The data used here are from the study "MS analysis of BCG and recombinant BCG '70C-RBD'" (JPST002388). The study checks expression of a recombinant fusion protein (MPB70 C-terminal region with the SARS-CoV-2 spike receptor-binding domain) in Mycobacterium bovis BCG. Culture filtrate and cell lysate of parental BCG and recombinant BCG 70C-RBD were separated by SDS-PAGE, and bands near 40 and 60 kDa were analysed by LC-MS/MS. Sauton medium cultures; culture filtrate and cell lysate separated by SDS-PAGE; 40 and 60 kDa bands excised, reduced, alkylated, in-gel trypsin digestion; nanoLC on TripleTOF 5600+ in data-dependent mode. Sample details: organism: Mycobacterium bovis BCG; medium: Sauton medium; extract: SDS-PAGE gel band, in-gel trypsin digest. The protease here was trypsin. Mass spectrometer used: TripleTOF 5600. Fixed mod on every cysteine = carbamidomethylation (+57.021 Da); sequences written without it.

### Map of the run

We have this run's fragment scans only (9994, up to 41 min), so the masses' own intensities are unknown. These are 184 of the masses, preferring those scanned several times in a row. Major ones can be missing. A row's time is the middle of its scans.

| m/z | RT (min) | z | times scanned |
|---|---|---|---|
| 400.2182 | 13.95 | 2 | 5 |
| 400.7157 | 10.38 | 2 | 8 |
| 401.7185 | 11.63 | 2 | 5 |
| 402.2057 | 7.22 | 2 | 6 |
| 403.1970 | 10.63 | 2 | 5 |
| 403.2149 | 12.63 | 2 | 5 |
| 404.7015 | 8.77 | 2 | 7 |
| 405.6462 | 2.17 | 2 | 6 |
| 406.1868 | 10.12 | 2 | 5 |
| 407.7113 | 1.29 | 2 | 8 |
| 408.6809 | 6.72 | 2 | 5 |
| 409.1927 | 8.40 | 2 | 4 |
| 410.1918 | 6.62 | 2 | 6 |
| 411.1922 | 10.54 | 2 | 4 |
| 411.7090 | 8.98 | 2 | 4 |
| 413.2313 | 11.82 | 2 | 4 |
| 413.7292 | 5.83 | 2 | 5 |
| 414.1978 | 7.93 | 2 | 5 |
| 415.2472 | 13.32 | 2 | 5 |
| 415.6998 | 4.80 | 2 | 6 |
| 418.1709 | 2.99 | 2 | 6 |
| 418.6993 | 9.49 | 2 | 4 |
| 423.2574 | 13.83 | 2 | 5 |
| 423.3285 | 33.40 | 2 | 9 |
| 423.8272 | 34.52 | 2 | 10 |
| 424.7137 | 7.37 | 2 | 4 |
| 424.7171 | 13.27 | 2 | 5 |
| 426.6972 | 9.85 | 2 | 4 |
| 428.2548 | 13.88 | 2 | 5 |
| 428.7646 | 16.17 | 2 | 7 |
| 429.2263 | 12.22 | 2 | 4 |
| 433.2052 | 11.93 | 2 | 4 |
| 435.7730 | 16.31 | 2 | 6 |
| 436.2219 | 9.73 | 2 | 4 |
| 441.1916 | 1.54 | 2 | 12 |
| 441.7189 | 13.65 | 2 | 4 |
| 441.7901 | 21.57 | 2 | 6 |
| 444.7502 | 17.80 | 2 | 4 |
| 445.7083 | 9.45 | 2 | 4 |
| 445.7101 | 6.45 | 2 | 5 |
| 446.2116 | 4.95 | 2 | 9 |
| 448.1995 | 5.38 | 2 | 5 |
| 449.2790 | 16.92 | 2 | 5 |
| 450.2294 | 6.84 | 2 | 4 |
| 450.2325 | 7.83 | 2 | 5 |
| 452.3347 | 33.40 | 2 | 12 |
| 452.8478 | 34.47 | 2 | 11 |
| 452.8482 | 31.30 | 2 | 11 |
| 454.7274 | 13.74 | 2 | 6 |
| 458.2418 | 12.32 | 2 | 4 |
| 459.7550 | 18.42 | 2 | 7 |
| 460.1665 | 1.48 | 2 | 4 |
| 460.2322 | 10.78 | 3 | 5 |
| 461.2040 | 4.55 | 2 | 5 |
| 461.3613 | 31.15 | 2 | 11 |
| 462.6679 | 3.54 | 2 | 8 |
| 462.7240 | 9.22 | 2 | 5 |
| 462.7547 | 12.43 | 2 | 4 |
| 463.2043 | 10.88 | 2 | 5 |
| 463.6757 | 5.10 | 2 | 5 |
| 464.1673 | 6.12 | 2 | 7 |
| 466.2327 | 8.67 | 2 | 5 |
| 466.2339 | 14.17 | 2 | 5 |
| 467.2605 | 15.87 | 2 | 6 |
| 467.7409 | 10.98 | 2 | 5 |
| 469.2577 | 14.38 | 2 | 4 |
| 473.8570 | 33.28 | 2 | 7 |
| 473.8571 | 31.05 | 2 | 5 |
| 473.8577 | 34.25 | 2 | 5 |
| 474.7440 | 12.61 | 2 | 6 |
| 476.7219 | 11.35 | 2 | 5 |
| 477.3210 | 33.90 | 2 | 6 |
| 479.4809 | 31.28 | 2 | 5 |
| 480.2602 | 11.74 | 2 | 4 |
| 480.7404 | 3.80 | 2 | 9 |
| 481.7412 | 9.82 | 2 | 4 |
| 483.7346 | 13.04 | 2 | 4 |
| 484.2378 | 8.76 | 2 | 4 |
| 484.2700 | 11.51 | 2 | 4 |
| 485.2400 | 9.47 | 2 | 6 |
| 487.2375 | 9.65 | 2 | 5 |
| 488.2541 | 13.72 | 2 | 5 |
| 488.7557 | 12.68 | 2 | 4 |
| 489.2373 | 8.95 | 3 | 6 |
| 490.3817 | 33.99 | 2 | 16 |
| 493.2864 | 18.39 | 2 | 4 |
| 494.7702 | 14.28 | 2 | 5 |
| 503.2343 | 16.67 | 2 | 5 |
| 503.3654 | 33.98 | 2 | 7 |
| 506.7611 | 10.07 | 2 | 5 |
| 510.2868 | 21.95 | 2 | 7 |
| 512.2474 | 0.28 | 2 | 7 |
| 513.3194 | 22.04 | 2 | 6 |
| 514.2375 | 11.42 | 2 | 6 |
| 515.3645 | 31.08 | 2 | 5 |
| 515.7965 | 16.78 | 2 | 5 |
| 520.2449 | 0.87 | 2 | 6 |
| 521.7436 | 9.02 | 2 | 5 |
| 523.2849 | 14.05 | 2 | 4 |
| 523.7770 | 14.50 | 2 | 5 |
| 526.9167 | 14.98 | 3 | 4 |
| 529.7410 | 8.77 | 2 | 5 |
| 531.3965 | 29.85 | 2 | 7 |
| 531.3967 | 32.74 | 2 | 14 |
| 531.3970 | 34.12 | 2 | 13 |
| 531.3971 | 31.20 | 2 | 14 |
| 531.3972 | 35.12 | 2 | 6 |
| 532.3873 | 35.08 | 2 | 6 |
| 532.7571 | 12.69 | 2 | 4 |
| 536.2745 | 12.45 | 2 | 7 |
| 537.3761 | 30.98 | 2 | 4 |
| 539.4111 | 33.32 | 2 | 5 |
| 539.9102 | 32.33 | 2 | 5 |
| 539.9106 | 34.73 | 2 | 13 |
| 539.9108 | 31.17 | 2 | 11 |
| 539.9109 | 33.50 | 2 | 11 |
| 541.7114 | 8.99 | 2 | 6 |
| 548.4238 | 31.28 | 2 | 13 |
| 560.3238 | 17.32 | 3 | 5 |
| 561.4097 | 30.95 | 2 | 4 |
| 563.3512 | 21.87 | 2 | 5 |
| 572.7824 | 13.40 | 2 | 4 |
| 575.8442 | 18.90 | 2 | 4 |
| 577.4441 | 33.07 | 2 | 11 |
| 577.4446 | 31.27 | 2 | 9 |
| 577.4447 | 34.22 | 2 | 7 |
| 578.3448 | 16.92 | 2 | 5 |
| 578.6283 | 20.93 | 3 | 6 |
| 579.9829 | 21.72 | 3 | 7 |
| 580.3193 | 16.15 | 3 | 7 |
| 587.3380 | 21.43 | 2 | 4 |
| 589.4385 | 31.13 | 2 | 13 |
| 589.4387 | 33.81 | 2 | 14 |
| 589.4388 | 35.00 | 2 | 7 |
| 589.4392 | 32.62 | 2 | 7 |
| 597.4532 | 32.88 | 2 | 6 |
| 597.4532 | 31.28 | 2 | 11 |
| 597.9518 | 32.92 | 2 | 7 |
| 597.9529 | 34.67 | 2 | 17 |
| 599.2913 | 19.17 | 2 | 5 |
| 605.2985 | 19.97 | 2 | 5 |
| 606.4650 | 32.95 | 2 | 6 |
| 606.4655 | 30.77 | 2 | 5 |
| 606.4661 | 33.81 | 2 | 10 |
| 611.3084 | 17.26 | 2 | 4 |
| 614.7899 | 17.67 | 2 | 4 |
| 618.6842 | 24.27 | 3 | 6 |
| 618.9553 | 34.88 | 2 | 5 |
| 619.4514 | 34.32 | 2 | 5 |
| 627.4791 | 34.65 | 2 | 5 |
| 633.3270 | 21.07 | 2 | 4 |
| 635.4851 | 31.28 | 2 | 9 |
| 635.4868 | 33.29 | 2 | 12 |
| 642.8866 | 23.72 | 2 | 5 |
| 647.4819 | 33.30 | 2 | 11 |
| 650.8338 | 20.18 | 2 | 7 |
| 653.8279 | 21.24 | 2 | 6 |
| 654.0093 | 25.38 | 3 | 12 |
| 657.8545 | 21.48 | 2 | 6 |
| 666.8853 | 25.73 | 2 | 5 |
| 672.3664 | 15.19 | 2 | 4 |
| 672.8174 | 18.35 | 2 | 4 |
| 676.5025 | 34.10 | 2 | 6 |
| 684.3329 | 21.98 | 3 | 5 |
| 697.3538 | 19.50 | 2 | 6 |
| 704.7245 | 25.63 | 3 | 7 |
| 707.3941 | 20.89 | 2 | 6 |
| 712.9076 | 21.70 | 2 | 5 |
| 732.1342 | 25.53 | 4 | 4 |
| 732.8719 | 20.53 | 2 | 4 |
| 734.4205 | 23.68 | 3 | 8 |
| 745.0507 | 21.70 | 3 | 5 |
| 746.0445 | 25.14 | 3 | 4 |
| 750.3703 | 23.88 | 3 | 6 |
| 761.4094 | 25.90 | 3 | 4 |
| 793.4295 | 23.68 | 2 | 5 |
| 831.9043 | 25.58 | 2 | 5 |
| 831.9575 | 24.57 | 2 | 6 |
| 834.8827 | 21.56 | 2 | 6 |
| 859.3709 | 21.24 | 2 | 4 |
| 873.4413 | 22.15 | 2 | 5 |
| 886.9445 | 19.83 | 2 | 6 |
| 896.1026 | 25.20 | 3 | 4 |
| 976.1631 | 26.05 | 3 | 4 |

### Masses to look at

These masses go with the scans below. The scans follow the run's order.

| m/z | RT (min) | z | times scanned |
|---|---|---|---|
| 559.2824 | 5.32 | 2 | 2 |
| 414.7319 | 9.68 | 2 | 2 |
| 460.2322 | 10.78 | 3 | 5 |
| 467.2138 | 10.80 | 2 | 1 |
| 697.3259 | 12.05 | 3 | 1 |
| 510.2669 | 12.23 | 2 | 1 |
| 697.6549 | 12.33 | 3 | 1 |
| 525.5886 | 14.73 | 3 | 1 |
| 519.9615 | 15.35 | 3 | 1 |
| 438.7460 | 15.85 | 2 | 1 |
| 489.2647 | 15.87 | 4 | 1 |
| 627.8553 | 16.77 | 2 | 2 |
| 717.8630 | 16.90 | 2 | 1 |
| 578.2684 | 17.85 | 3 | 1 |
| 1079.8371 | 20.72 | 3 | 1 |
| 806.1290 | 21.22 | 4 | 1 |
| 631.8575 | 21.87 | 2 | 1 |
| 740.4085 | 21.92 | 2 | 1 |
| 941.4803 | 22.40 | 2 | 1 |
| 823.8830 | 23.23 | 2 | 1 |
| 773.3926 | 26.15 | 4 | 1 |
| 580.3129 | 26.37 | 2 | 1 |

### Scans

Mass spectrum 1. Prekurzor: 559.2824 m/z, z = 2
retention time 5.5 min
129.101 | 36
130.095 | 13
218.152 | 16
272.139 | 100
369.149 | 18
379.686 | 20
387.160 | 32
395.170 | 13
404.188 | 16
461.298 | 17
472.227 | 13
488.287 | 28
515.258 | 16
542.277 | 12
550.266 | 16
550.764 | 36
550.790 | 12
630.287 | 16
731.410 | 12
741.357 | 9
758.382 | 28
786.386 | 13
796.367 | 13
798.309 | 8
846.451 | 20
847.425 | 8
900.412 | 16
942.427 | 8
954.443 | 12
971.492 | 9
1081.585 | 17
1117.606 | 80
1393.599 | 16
Interpretation: RN(deam)DKDGVNAK [0.98]
Matched peaks:
ion	m/z
b2+	272.139
precursor-NH3++	550.764
y1-H2O+	129.101
b3+	387.160
a7+	758.382
y5+	488.287
y8+	846.451
b3-H2O+	369.149
y2+	218.152
b4+	515.258
precursor-H2O++	550.266
b5+	630.287
b8+	900.412
y9-H2O++	472.227
b7+	786.386
b9-NH3+	954.443
y7+	731.410
b9+	971.492

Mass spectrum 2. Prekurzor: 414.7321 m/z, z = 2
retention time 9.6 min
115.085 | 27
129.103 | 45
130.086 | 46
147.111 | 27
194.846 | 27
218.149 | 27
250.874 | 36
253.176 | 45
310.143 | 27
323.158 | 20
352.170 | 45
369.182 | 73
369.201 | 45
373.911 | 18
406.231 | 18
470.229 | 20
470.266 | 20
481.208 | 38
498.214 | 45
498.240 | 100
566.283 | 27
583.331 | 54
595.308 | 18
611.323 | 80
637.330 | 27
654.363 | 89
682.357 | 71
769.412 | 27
Interpretation: RPDELAK [0.99]
Matched peaks:
ion	m/z
b4+	498.240
y6-H2O+	654.363
b5+	611.323
b3+	369.182
b6+	682.357
y1-NH3+	130.086
b3-NH3+	352.170
y1-H2O+	129.103
b4-NH3+	481.208
y1+	147.111
y2+	218.149
precursor-NH3++	406.231

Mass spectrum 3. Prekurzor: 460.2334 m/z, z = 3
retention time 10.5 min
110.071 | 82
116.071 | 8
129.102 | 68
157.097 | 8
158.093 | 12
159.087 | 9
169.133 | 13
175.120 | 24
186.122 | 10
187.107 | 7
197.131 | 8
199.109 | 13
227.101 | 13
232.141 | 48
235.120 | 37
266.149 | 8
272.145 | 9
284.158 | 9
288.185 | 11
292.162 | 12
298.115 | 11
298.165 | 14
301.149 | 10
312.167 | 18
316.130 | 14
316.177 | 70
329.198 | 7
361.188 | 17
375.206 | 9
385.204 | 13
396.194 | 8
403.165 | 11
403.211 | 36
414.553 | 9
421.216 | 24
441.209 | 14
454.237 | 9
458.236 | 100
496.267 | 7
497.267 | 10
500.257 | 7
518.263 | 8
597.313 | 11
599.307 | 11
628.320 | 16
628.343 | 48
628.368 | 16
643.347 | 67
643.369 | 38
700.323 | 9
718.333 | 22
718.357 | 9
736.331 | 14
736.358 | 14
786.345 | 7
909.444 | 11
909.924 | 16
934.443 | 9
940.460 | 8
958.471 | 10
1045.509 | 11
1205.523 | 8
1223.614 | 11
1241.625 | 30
Interpretation: HPVSPW(diox)GKPEGR [0.90]
Matched peaks:
ion	m/z
y4+	458.236
imm. H	110.071
b3-H2O+	316.177
y6+	643.347
y2+	232.141
b2+	235.120
b4-H2O+	403.211
y11+	1241.625
y1+	175.120
b4+	421.216
b6-H2O+	718.333
y3+	361.188
b6+	736.331
internal-PW(diox)	316.130
y4-NH3+	441.209
internal-PV-CO	169.133
internal-PE	227.101
internal-PE-CO	199.109
y1-NH3+	158.093
internal-SPW(diox)	403.165
y9+	1045.509
y11-H2O+	1223.614
internal-GK	186.122
y8+	958.471
internal-PVS	284.158
y11+++	414.553
precursor-H2O+++	454.237
internal-PVS-H2O	266.149
internal-PV	197.131
y8-H2O+	940.460
b5+	518.263
internal-VS	187.107
b5-H2O+	500.257

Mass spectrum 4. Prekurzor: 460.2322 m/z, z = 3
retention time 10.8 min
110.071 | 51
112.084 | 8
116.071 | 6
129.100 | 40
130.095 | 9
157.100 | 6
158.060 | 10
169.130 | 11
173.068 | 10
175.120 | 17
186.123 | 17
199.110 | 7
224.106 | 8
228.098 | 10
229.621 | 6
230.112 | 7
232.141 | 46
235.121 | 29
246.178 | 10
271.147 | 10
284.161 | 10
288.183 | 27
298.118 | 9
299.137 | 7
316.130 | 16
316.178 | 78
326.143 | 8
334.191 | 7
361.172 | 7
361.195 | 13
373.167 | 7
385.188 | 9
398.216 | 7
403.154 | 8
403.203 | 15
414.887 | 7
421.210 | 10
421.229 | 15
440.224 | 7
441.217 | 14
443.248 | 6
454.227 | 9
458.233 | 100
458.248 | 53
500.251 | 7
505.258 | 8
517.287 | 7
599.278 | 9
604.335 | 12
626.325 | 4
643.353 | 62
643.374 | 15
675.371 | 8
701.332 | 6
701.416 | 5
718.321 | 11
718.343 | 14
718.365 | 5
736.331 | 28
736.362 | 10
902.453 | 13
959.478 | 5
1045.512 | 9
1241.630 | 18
The same precursor as scan 3 and at about the same time. Shared peaks include that scan's b4+, b6+, y1+, y2+, y4+, y6+, y9+ and y11+.
Interpretation: HPVSPW(diox)GKPEGR [0.90]
Matched peaks:
ion	m/z
y4+	458.233
b3-H2O+	316.178
y6+	643.353
imm. H	110.071
y2+	232.141
b2+	235.121
b6+	736.331
y11+	1241.630
y1+	175.120
internal-GK	186.123
internal-PW(diox)	316.130
b4-H2O+	403.203
y4-NH3+	441.217
b6-H2O+	718.321
internal-PVS	284.161
b4+	421.210
internal-PVSPW(diox)	599.278
y9+	1045.512
precursor-H2O+++	454.227
imm. R-NH3	112.084
y4-H2O+	440.224
b5-H2O+	500.251
y3+	361.172
b3+	334.191
y4++	229.621
y6-NH3+	626.325

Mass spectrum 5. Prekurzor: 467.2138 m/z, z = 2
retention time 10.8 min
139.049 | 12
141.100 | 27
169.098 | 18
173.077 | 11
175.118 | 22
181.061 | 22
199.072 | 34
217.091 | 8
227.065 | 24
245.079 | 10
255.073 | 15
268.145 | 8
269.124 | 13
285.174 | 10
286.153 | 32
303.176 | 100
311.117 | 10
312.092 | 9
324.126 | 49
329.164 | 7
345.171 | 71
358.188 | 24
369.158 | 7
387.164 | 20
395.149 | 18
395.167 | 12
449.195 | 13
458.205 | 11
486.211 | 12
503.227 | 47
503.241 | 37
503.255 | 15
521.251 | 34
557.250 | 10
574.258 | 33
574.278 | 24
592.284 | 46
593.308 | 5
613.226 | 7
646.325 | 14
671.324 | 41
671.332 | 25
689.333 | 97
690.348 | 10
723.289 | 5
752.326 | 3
Interpretation: none found

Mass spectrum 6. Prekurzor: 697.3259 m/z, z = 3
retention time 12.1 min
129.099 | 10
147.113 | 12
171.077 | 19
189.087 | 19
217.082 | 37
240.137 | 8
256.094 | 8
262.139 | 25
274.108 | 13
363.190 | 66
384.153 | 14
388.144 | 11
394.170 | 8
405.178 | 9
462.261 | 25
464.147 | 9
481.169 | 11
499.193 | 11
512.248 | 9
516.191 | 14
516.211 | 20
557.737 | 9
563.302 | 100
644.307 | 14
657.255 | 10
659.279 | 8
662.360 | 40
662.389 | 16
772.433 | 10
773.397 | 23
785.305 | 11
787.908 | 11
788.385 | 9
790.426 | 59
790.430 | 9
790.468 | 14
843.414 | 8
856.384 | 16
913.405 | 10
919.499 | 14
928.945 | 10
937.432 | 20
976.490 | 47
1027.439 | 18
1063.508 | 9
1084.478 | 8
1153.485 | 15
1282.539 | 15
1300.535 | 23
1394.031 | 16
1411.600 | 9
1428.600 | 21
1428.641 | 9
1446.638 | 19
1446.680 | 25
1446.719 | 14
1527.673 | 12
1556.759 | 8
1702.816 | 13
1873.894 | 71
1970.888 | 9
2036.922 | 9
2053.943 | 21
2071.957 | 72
Interpretation: TDGNQKPDGNSGEQVTVTDK [0.99]
Matched peaks:
ion	m/z
y5+	563.302
y18+	1873.894
y3+	363.190
y9+	976.490
y6+	662.360
b2+	217.082
y4+	462.261
y2+	262.139
y14+	1446.680
y7-NH3+	773.397
b13+	1300.535
b14+	1428.600
y18++	937.432
b5+	516.211
a2+	189.087
b10+	1027.439
b8+	856.384
b13-H2O+	1282.539
b12-H2O+	1153.485
b6+	644.307
y8+	919.499
internal-PDGN	384.153
b3+	274.108
y16+	1702.816
b15+	1527.673
y1+	147.113
y15++	787.908
b4+	388.144
b5-NH3+	499.193
b9+	913.405
y7-H2O+	772.433
y1-H2O+	129.099
y18-NH3++	928.945
b14-NH3+	1411.600
y10+	1063.508
b11++	557.737
y14-H2O+	1428.641
y19-H2O+	1970.888
y7+	790.430
b3-H2O+	256.094
y15-H2O+	1556.759
y16-NH3++	843.414

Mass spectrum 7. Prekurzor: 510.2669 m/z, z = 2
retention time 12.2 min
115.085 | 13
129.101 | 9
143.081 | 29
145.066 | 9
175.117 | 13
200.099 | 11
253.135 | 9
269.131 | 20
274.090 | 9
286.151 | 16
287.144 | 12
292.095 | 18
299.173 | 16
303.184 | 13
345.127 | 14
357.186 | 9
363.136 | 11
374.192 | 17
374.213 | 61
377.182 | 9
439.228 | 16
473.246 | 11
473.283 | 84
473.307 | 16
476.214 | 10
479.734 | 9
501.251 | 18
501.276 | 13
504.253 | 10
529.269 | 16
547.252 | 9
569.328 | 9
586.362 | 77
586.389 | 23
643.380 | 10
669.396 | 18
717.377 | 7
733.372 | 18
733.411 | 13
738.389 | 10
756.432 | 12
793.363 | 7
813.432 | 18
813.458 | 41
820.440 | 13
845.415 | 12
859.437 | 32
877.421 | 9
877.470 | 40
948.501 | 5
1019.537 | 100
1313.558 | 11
Interpretation: AAGSM(ox)IVAQR [0.99]
Matched peaks:
ion	m/z
precursor+	1019.537
y4+	473.283
y5+	586.362
y3+	374.213
y8-CH4SO+	813.458
y8+	877.470
y8-H2O+	859.437
b2+	143.081
b4-H2O+	269.131
internal-GSM(ox)	292.095
y6-CH4SO+	669.396
y2-NH3+	286.151
internal-VAQ	299.173
y8++	439.228
a2+	115.085
y1+	175.117
y2+	303.184
precursor-H2O++	501.276
y6+	733.411
y7+	820.440
b9+	845.415
b4+	287.144
y7-CH4SO+	756.432
b3+	200.099
internal-AGSM(ox)	363.136
internal-GSM(ox)-H2O	274.090
y3-NH3+	357.186
b6+	547.252
y5-NH3+	569.328
b8+	717.377
y9+	948.501

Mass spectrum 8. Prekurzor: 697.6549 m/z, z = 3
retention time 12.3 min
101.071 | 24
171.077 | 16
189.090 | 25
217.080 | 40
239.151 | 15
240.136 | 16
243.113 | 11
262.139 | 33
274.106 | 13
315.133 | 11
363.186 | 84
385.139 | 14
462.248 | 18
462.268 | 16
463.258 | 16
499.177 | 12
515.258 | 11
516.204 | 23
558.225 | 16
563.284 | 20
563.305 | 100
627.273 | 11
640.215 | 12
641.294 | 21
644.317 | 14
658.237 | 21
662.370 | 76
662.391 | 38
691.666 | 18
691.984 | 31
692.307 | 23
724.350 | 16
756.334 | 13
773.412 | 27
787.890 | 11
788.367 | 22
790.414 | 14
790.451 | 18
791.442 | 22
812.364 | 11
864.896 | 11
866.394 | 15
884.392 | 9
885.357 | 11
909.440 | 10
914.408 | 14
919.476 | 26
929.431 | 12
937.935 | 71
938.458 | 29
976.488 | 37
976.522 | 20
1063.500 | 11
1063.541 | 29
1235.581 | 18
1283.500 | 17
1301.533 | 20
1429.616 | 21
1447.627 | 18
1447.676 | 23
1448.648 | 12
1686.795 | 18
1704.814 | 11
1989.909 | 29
Against scan 6, this peptide measures about 0.99 Da heavier. The peaks in common include that scan's b5+, b6+, y2+, y3+, y5+, y6+, y7+ and y9+. Shifted by that mass, divided by the ion's charge: that scan's b11++ to 558.225, b13+ to 1301.533, b14+ to 1429.616, y14+ to 1447.676, y18++ to 937.935.
Interpretation: TDGNQKPDGN(deam)SGEQVTVTDK [0.75]; else TDGN(deam)QKPDGNSGEQVTVTDK [0.05]
The fragments leave the site open.
Matched peaks (top candidate):
ion	m/z
y5+	563.305
y3+	363.186
y6+	662.370
y18++	937.935
b2+	217.080
y9+	976.488
y2+	262.139
precursor-NH3+++	691.984
y10+	1063.541
y19+	1989.909
y7-NH3+	773.412
y8+	919.476
a2+	189.090
imm. Q	101.071
b5+	516.204
precursor-NH3+++ isotope	692.307
y14+	1447.676
y15++	788.367
b14+	1429.616
b13+	1301.533
y4+	462.248
precursor-H2O+++	691.666
y12+	1235.581
y16-NH3+	1686.795
b13-H2O+	1283.500
b11++	558.225
y14++	724.350
y7+	790.414
internal-PDGN(deam)	385.139
b6+	644.317
b3+	274.106
b15-NH3++	756.334
b5-NH3+	499.177
y18-NH3++	929.431
b6-NH3+	627.273
internal-NQ	243.113
internal-GEQ	315.133
b17++	864.896
y17++	909.440

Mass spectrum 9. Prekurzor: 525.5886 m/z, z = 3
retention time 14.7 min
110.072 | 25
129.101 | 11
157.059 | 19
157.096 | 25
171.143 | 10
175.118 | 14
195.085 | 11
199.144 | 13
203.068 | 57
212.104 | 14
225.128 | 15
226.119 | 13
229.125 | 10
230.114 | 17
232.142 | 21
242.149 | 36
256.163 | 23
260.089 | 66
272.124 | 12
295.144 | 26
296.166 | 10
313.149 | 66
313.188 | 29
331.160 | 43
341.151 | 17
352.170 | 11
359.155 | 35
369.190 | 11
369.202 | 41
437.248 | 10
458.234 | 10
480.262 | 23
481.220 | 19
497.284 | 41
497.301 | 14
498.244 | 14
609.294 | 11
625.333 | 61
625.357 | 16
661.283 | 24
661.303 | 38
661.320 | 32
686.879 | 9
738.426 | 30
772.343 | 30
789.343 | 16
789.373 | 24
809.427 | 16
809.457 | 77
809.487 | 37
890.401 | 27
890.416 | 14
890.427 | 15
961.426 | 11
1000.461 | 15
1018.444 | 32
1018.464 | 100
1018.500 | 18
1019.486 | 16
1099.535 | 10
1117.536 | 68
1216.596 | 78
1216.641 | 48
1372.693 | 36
Interpretation: SDGVVVGATQYEHGR [0.99]
Matched peaks:
ion	m/z
y9+	1018.464
y11+	1216.596
y10+	1117.536
b3+	260.089
b2+	203.068
y5++	331.160
y3+	369.202
y5+	661.303
y13+	1372.693
b4+	359.155
y6-NH3+	772.343
internal-GV	157.096
imm. H	110.072
y6+	789.373
internal-GVV	256.163
y2+	232.142
y8++	481.220
internal-TQ	230.114
b4-H2O+	341.151
y9-H2O+	1000.461
y1+	175.118
internal-TQ-H2O	212.104
y4+	498.244
y7+	890.416
internal-VV	199.144
internal-DGV	272.124
internal-GV-CO	129.101
internal-HG	195.085
y3-NH3+	352.170
y8+	961.426
b5+	458.234
y10-H2O+	1099.535
y13++	686.879

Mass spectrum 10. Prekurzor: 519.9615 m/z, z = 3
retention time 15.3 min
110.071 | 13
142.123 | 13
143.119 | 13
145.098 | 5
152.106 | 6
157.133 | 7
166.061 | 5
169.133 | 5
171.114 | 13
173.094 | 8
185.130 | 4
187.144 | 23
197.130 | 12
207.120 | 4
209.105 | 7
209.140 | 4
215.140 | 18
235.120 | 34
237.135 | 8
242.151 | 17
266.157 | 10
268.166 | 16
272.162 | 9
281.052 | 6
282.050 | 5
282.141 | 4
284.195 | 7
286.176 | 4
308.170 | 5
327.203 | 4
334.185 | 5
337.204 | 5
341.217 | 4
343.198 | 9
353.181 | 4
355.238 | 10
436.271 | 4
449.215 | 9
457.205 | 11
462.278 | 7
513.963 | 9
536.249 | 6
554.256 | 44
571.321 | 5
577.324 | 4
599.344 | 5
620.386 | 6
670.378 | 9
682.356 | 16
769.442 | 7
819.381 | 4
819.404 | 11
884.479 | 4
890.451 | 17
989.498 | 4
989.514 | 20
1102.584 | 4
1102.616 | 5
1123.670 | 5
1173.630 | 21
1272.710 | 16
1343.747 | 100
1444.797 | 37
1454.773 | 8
Interpretation: LTAVAIVAHKPHVDS [0.99]
Matched peaks:
ion	m/z
y13+	1343.747
y5+	554.256
y14+	1444.797
internal-PH	235.120
a2+	187.144
y11+	1173.630
y9+	989.514
b2+	215.140
internal-AVA	242.151
y8+	890.451
b3-H2O+	268.166
y12+	1272.710
y6+	682.356
internal-AV-CO	143.119
internal-AV	171.114
imm. H	110.071
b2-H2O+	197.130
y7+	819.404
y4+	457.205
internal-AVAI	355.238
internal-TAV	272.162
internal-PHVD	449.215
internal-TAVA	343.198
precursor-H2O+++	513.963
internal-TA	173.094
internal-HV	237.135
internal-AH	209.105
internal-KPHV	462.278
internal-AI-CO	157.133
internal-VAI	284.195
y5-H2O+	536.249
internal-VAH	308.170
internal-PHV	334.185
internal-TA-CO	145.098
internal-AHK	337.204
y10+	1102.616
internal-AI	185.130
b3+	286.176
internal-HV-CO	209.140
internal-PH-CO	207.120
internal-VAHK	436.271

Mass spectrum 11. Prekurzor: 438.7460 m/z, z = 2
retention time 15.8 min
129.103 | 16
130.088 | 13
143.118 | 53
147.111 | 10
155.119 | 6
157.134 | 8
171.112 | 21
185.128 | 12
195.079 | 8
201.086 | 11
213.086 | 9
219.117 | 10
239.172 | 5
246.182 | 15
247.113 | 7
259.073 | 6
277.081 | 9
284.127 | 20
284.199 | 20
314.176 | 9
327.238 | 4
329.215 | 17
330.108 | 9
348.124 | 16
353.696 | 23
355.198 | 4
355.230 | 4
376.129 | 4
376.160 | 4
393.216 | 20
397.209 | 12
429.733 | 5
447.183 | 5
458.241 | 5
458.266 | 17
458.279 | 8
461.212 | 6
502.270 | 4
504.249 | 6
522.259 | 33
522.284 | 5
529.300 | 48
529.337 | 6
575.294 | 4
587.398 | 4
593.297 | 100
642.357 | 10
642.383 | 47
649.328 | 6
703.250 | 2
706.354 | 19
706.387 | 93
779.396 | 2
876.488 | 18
Interpretation: GLLAEM(ox)VK [0.99]
Matched peaks:
ion	m/z
y5+	593.297
y6+	706.387
a2+	143.118
y5-CH4SO+	529.300
y6-CH4SO+	642.383
y4+	522.259
y6++	353.696
b2+	171.112
b3+	284.199
y3+	393.216
precursor+	876.488
y4-CH4SO+	458.266
y3-CH4SO+	329.215
internal-AEM(ox)	348.124
y1-H2O+	129.103
y2+	246.182
y1-NH3+	130.088
internal-LA	185.128
internal-AE	201.086
internal-M(ox)V-CO	219.117
y1+	147.111
internal-EM(ox)	277.081
internal-LAE	314.176
internal-AEM(ox)-H2O	330.108
internal-LA-CO	157.134
internal-M(ox)V	247.113
internal-EM(ox)-H2O	259.073
internal-LAEM(ox)	461.212
y4-H2O+	504.249
precursor-H2O++	429.733
internal-EM(ox)V	376.160
b4+	355.230
a4+	327.238
y5-H2O+	575.294

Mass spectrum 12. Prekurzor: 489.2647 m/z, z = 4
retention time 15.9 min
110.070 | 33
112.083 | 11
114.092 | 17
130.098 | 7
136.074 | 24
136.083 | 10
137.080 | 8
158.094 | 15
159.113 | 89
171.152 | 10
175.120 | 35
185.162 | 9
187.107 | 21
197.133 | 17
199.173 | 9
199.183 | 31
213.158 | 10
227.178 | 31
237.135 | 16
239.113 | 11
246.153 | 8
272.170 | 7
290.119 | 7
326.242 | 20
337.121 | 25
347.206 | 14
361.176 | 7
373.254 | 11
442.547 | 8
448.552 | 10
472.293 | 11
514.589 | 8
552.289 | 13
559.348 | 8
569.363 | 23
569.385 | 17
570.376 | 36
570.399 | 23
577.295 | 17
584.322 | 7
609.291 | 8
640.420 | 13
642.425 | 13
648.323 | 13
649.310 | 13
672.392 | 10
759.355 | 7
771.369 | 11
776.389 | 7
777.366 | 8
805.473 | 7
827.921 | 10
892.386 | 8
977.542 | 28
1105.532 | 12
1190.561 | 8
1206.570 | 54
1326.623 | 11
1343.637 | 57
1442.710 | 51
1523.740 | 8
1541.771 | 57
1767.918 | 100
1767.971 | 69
Interpretation: SVLLVVHTGRDEATETAR [0.99]
Matched peaks:
ion	m/z
y16+	1767.918
a2+	159.113
y14+	1541.771
y12+	1343.637
y11+	1206.570
y13+	1442.710
y1+	175.120
imm. H	110.070
internal-LL-CO	199.183
internal-LL	227.178
b2+	187.107
internal-VLL	326.242
y5+	577.295
internal-VH	237.135
y1-NH3+	158.094
y3+	347.206
y15+++	552.289
y6+	648.323
y10+	1105.532
internal-HT	239.113
y12-NH3+	1326.623
y14++	771.369
internal-VL	213.158
y12+++	448.552
y15++	827.921
internal-VL-CO	185.162
y7+	777.366
y2+	246.153
y14+++	514.589
y8+	892.386
y14-H2O+	1523.740
y7-H2O+	759.355

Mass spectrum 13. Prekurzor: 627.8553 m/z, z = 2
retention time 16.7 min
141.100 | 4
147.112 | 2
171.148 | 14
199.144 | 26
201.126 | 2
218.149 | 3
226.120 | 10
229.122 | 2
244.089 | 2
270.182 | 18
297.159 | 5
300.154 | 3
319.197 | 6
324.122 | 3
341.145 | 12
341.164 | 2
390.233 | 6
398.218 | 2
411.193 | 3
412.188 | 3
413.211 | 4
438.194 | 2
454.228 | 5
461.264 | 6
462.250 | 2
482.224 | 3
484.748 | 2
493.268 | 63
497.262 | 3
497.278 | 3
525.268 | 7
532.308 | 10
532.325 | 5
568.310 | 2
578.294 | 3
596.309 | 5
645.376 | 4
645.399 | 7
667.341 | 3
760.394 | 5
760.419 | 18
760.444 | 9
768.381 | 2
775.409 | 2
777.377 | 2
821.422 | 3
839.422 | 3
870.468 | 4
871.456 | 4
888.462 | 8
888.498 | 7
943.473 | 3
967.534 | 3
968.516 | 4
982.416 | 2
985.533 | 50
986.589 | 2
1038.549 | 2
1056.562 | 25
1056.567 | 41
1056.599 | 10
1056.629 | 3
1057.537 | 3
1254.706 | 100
Interpretation: VVAPQDLAAATAK [0.99]
Matched peaks:
ion	m/z
precursor+	1254.706
y10++	493.268
y10+	985.533
y11+	1056.567
b2+	199.144
y8+	760.419
b3+	270.182
a2+	171.148
internal-PQD	341.145
y6+	532.308
internal-PQ	226.120
internal-PQDLA	525.268
y7+	645.399
y4+	390.233
y3+	319.197
y5+	461.264
internal-PQDL	454.228
internal-PQDLAA	596.309
internal-APQ	297.159
y9-H2O+	870.468
y9-NH3+	871.456
y10-NH3+	968.516
y2+	218.149
internal-APQD	412.188
internal-DLA	300.154
y1+	147.112
y2-NH3+	201.126
y10-NH3++	484.748
internal-DL	229.122
internal-QD	244.089
y11-H2O+	1038.549

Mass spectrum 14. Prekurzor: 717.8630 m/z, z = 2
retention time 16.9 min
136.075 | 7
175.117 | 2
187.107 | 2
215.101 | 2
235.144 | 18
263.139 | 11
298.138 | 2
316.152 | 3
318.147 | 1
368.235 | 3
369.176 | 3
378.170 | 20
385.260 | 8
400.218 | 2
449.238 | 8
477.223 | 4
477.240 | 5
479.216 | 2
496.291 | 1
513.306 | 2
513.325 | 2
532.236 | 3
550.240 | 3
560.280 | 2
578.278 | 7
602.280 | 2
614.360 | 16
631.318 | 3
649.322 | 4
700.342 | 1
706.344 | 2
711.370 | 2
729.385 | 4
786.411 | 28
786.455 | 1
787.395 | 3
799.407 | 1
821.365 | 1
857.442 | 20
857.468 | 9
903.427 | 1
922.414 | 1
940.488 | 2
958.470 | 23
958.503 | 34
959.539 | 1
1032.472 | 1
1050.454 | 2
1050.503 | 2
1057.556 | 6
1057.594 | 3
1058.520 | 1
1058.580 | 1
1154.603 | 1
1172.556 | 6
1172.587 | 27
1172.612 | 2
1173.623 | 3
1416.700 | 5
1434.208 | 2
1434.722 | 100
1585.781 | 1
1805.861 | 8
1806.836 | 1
Interpretation: YVDVTAGDTQPLR [0.99]
Matched peaks:
ion	m/z
precursor+	1434.722
y9+	958.503
y7+	786.411
y11+	1172.587
y8+	857.442
b3+	378.170
a2+	235.144
y5+	614.360
b2+	263.139
y3+	385.260
a4+	449.238
imm. Y	136.075
b5+	578.278
y10+	1057.556
b4+	477.240
y6+	729.385
b6+	649.322
y3-NH3+	368.235
b6-H2O+	631.318
internal-DVT	316.152
y1+	175.117
b10+	1050.454
y9-H2O+	940.488
internal-VD-CO	187.107
internal-DVT-H2O	298.138
b7+	706.344
b5-H2O+	560.280
y6-H2O+	711.370
y4+	513.306
internal-VD	215.101
b10-H2O+	1032.472
y11-H2O+	1154.603
b8+	821.365
b9+	922.414
y4-NH3+	496.291

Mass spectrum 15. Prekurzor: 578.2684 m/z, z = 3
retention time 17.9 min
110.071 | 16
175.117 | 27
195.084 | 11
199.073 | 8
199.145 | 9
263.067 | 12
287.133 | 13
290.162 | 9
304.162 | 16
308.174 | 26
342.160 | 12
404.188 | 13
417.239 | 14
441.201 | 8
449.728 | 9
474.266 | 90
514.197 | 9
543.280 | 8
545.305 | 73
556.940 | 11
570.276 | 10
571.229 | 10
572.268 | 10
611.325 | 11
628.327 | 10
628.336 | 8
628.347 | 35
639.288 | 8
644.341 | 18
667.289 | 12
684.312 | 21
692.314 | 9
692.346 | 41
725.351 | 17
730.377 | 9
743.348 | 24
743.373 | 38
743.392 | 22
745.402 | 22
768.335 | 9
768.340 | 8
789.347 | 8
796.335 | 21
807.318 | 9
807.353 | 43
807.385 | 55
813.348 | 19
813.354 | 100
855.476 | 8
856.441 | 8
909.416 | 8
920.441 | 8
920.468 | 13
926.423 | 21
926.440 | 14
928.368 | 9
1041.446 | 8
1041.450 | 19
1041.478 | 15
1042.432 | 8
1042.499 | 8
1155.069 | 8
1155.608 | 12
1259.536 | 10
Interpretation: IGHFDNEIDM(ox)AGLER [0.99]
Matched peaks:
ion	m/z
b7+	813.354
y4+	474.266
y5+	545.305
y7+	807.353
y6+	692.346
y7-CH4SO+	743.373
y6-CH4SO+	628.347
y1+	175.117
b3+	308.174
b6+	684.312
b7-NH3+	796.335
b9+	1041.450
imm. H	110.071
y2+	304.162
b8+	926.440
y3+	417.239
y2-NH3+	287.133
y7++	404.188
internal-GHF	342.160
internal-DM(ox)	263.067
b6-NH3+	667.289
precursor-CH4SO+++	556.940
internal-GH	195.084
precursor-H2O+++	572.268
b5+	570.276
b11+	1259.536
b3-H2O+	290.162
b8-NH3+	909.416
y8+	920.441
y7-H2O+	789.347

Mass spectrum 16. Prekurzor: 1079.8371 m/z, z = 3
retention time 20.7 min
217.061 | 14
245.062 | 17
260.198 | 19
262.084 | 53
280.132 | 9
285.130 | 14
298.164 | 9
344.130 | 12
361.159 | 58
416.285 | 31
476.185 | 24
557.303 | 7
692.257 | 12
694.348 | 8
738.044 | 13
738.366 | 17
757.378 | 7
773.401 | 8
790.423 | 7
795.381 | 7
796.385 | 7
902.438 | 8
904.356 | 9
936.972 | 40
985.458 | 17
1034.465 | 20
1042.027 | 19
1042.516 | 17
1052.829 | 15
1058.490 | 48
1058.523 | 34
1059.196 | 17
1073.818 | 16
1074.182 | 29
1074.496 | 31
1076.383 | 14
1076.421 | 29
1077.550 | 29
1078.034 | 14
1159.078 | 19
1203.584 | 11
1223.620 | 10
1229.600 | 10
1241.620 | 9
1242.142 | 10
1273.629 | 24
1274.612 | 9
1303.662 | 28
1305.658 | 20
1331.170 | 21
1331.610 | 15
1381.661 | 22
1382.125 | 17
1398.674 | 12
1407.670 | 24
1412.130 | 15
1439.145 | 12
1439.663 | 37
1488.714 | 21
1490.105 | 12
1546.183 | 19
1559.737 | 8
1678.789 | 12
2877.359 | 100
Interpretation: M(ox)NVDTDTQYAFTRPIAGHM(ox)FTNYDGVLK [0.90]
Matched peaks:
ion	m/z
y25+	2877.359
b3+	361.159
b2+	262.084
y25++ isotope	1439.663
y4+	416.285
y19++	1077.550
precursor-NH3+++	1074.182
b4+	476.185
y22++	1273.629
y24++	1381.661
y23++	1331.170
y26++	1488.714
y2+	260.198
y18++	1042.027
y20++	1159.078
b27++	1546.183
y18++ isotope	1042.516
b2-NH3+	245.062
precursor-H2O+++	1073.818
y19++ isotope	1078.034
y15+	1678.789
b3-NH3+	344.130
b6+	692.257
y25++	1439.145
y10+	1203.584
y22-CH4SO++ isotope	1242.142
b8-NH3+	904.356
y22-CH4SO++	1241.620
b13+	1559.737
y7-H2O+	790.423

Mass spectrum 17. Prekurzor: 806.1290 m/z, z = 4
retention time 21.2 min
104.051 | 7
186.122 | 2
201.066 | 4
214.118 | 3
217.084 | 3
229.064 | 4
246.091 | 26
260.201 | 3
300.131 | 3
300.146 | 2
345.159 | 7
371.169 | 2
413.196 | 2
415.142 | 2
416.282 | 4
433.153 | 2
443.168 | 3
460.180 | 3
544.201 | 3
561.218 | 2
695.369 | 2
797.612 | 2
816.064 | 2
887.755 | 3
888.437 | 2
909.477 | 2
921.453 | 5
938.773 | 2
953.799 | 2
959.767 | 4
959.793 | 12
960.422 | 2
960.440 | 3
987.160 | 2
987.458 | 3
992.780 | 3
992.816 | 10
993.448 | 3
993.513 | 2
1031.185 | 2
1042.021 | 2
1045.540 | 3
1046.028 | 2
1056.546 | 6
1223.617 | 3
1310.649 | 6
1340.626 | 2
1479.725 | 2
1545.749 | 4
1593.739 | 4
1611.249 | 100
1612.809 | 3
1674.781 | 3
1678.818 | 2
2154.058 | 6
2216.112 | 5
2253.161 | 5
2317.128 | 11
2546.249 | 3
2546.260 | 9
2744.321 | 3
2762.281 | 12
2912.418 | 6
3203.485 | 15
Against scan 16, this peptide measures about 16.00 Da lighter. Recurring here: that scan's y2+, y4+, y15+ and y18++. Moved by the same mass: scan 16's b3+ to 345.159, b4+ to 460.180.
Interpretation: MNVDTDTQYAFTRPIAGHM(ox)FTNYDGVLK [0.99]
Matched peaks:
ion	m/z
precursor++	1611.249
b2+	246.091
y25+++	959.793
y24+	2762.281
y20+	2317.128
y26+++	992.816
imm. M	104.051
b3+	345.159
y19+	2154.058
y26-CH4SO+	2912.418
y9+	1056.546
y20-CH4SO+	2253.161
y24+++	921.453
b2-NH3+	229.064
y4+	416.282
y27++	1545.749
b4-NH3+	443.168
y2+	260.201
b4+	460.180
b5-NH3+	544.201
y23+++	887.755
y22+	2546.249
y24-H2O+	2744.321
y11+	1340.626
y18++	1042.021
y15+	1678.818
y8+	909.477
internal-DTDT	433.153
y26-H2O++	1479.725
b5+	561.218

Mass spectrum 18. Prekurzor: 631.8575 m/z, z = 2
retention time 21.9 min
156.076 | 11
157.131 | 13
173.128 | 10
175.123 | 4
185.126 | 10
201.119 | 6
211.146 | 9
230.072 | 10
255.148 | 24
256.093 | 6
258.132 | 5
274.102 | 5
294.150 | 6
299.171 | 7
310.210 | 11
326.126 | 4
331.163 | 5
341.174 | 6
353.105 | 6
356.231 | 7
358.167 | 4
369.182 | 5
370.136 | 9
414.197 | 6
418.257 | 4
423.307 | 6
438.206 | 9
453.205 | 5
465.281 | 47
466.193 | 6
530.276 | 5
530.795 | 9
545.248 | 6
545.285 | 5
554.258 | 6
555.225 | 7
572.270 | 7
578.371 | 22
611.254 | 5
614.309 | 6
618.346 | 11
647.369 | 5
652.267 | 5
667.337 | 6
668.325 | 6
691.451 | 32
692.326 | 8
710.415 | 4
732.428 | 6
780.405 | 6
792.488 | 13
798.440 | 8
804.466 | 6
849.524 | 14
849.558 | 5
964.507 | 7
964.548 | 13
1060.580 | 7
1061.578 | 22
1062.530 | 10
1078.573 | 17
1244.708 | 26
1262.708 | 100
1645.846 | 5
Interpretation: ALNDGTILPIVH [0.99]
Matched peaks:
ion	m/z
precursor+	1262.708
y4+	465.281
y6+	691.451
y2+	255.148
y5+	578.371
y10-NH3+	1061.578
y10+	1078.573
y8+	849.524
a2+	157.131
y9+	964.548
y7+	792.488
y1+	156.076
internal-PIV	310.210
b2+	185.126
internal-LP	211.146
y10-H2O++	530.795
b8+	798.440
b3+	299.171
b6-NH3+	555.225
b6+	572.270
y10-H2O+	1060.580
b7-NH3+	668.325
internal-DGT-H2O	256.093
b4+	414.197
b6-H2O+	554.258
b7-H2O+	667.337
b8-H2O+	780.405
b5-H2O+	453.205
internal-DGT	274.102

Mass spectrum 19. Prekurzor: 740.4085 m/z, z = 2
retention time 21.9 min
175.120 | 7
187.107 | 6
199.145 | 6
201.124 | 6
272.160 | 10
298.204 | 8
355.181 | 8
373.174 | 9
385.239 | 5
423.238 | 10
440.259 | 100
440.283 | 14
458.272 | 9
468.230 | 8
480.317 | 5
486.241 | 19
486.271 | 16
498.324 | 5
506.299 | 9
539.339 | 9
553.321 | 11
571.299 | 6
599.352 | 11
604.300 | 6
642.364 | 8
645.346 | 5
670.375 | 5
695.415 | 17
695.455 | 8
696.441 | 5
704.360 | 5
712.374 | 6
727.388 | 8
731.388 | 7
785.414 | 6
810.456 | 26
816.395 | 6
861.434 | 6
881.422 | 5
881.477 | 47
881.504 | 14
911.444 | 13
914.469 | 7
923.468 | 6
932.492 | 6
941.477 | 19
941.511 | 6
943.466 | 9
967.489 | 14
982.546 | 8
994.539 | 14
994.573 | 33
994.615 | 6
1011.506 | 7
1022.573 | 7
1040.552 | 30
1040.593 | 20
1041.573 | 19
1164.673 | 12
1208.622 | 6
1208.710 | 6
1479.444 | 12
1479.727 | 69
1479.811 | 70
Interpretation: DVTGLIADGVVPPAR [0.99]
Matched peaks:
ion	m/z
y4+	440.259
precursor+	1479.811
y9+	881.477
y10+	994.573
b11+	1040.552
y8+	810.456
b10+	941.477
b11+ isotope	1041.573
y7+	695.415
b5+	486.271
y12+	1164.673
b6+	599.352
y4-NH3+	423.238
y5+	539.339
b4+	373.174
b5-H2O+	468.230
b11-H2O+	1022.573
y1+	175.120
precursor-H2O++	731.388
b8+	785.414
a2+	187.107
internal-VV	199.145
b10-H2O+	923.468
b7+	670.375
Probable co-eluting peptide: SLAIIGAAAGAQLAPR (2+), giving b2+ 201.124, b3+ 272.160, b4+ 385.239, b5+ 498.324, y11+ 982.546, b14+ 1208.710

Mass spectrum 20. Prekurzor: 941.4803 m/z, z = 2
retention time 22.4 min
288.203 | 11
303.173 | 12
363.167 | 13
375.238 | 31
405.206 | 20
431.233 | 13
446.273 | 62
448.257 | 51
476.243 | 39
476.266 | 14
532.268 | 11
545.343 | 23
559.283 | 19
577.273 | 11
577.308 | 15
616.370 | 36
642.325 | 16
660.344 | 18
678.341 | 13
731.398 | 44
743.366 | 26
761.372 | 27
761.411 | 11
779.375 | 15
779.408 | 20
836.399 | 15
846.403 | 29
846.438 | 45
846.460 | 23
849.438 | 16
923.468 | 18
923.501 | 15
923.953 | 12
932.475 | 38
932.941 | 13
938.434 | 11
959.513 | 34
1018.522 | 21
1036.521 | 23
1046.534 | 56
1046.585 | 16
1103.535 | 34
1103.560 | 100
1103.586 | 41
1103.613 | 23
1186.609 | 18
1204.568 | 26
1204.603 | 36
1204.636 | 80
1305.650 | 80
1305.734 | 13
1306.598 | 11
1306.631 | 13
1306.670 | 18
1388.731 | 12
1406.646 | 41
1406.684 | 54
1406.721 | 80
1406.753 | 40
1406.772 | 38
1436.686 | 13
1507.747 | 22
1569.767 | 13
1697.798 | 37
Interpretation: LAAGYTTTGSIDDAVASLR [0.99]
Matched peaks:
ion	m/z
y11+	1103.560
y13+	1305.650
y14+	1406.721
y4+	446.273
y10+	1046.534
a5+	448.257
y8+	846.438
y7+	731.398
b5+	476.243
precursor-H2O++	932.475
y17+	1697.798
y6+	616.370
y12+	1204.603
y9+	959.513
y3+	375.238
b8-H2O+	761.372
b11+	1036.521
y5+	545.343
b16+	1507.747
b11-H2O+	1018.522
b8+	779.408
b6-H2O+	559.283
b7-H2O+	660.344
b10+	923.468
y12-H2O+	1186.609
y17++	849.438
b6+	577.308
b9+	836.399
y15+	1569.767
internal-AAGY	363.167
b7+	678.341
precursor-NH3++	932.941
b15+	1436.686
y14-H2O+	1388.731
y2+	288.203

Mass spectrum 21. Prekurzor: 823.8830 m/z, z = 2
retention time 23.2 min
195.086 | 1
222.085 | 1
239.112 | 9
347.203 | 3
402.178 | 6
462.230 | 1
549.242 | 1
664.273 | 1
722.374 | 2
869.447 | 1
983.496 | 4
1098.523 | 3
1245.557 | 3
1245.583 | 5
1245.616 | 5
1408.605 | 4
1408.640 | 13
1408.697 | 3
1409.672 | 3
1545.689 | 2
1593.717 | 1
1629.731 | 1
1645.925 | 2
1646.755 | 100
Interpretation: THYFDNFFLDATR [0.99]
Matched peaks:
ion	m/z
precursor+	1646.755
y11+	1408.640
b2+	239.112
b3+	402.178
y10+	1245.583
y8+	983.496
y3+	347.203
y9+	1098.523
y12+	1545.689
y6+	722.374
b5+	664.273
b4+	549.242
y7+	869.447
y4+	462.230

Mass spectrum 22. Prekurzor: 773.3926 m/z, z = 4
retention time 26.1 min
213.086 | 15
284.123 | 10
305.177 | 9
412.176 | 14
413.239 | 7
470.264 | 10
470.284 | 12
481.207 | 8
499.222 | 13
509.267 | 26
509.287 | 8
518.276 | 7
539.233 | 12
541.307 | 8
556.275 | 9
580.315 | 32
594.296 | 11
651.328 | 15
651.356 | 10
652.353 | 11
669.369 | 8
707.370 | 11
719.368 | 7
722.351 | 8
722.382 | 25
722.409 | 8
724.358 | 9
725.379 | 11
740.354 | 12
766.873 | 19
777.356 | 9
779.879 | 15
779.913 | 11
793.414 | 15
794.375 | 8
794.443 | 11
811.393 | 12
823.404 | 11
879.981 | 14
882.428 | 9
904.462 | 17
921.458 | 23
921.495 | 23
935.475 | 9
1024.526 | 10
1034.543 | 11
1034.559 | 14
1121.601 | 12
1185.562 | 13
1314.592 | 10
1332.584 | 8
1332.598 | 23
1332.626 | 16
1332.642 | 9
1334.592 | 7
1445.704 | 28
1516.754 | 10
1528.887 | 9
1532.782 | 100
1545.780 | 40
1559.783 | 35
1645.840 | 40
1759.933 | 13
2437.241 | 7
Interpretation: GLGEAQLGNSSGNFLLPDAQSIQAAAAGFASK [0.90]
Matched peaks:
ion	m/z
y16+	1532.782
precursor++	1545.780
y17+	1645.840
y6+	580.315
b15+	1445.704
y5+	509.267
y8+	722.382
y10+	921.495
y16++	766.873
y10-NH3+	904.462
b14+	1332.626
y9+	793.414
internal-PD	213.086
y18++	879.981
y11+	1034.559
internal-PDAQS	499.222
b13+	1185.562
b6-NH3+	539.233
y12+	1121.601
y17++	823.404
b7-NH3+	652.353
b14-H2O+	1314.592
y7+	651.356
internal-PDA	284.123
y3+	305.177
b6+	556.275
b7+	669.369

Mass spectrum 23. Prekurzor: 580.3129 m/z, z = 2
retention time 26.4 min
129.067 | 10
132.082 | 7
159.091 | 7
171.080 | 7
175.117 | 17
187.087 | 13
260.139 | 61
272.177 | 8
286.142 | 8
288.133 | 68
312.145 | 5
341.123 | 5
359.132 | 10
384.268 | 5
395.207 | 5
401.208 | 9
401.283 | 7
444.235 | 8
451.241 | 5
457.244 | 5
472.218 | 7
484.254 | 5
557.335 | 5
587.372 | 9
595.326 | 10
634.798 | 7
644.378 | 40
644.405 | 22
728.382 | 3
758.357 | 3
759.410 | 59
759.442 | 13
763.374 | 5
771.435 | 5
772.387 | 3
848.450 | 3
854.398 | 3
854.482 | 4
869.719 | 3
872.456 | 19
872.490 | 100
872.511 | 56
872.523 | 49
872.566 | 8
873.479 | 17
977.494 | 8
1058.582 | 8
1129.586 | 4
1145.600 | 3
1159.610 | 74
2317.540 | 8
Interpretation: TWLDGWLLR [0.99]
Matched peaks:
ion	m/z
y7+	872.490
precursor+	1159.610
b2+	288.133
a2+	260.139
y6+	759.410
y5+	644.378
y1+	175.117
internal-DGW	359.132
b3+	401.208
y4+	587.372
internal-LDG	286.142
y8+	1058.582
y3+	401.283
imm. W	159.091
internal-WLDG	472.218
y3-NH3+	384.268
y7-H2O+	854.482
b7-H2O+	854.398

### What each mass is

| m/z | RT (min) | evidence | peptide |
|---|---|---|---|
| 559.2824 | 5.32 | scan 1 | RN(deam)DKDGVNAK |
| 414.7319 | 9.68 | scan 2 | RPDELAK |
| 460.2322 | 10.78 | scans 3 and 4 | HPVSPW(diox)GKPEGR |
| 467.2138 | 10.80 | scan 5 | unknown |
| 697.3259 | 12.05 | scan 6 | TDGNQKPDGNSGEQVTVTDK |
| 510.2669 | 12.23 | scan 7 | AAGSM(ox)IVAQR |
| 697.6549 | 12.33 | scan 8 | TDGNQKPDGN(deam)SGEQVTVTDK (site uncertain) |
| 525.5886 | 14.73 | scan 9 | SDGVVVGATQYEHGR |
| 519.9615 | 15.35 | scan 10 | LTAVAIVAHKPHVDS |
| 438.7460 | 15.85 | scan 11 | GLLAEM(ox)VK |
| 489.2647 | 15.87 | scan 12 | SVLLVVHTGRDEATETAR |
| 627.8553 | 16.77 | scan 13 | VVAPQDLAAATAK |
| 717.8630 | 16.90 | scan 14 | YVDVTAGDTQPLR |
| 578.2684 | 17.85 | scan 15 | IGHFDNEIDM(ox)AGLER |
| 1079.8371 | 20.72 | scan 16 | M(ox)NVDTDTQYAFTRPIAGHM(ox)FTNYDGVLK |
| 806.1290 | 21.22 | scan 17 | MNVDTDTQYAFTRPIAGHM(ox)FTNYDGVLK |
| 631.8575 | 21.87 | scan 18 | ALNDGTILPIVH |
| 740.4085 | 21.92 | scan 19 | DVTGLIADGVVPPAR |
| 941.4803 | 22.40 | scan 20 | LAAGYTTTGSIDDAVASLR |
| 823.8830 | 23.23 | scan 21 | THYFDNFFLDATR |
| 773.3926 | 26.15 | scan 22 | GLGEAQLGNSSGNFLLPDAQSIQAAAAGFASK |
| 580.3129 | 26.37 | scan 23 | TWLDGWLLR |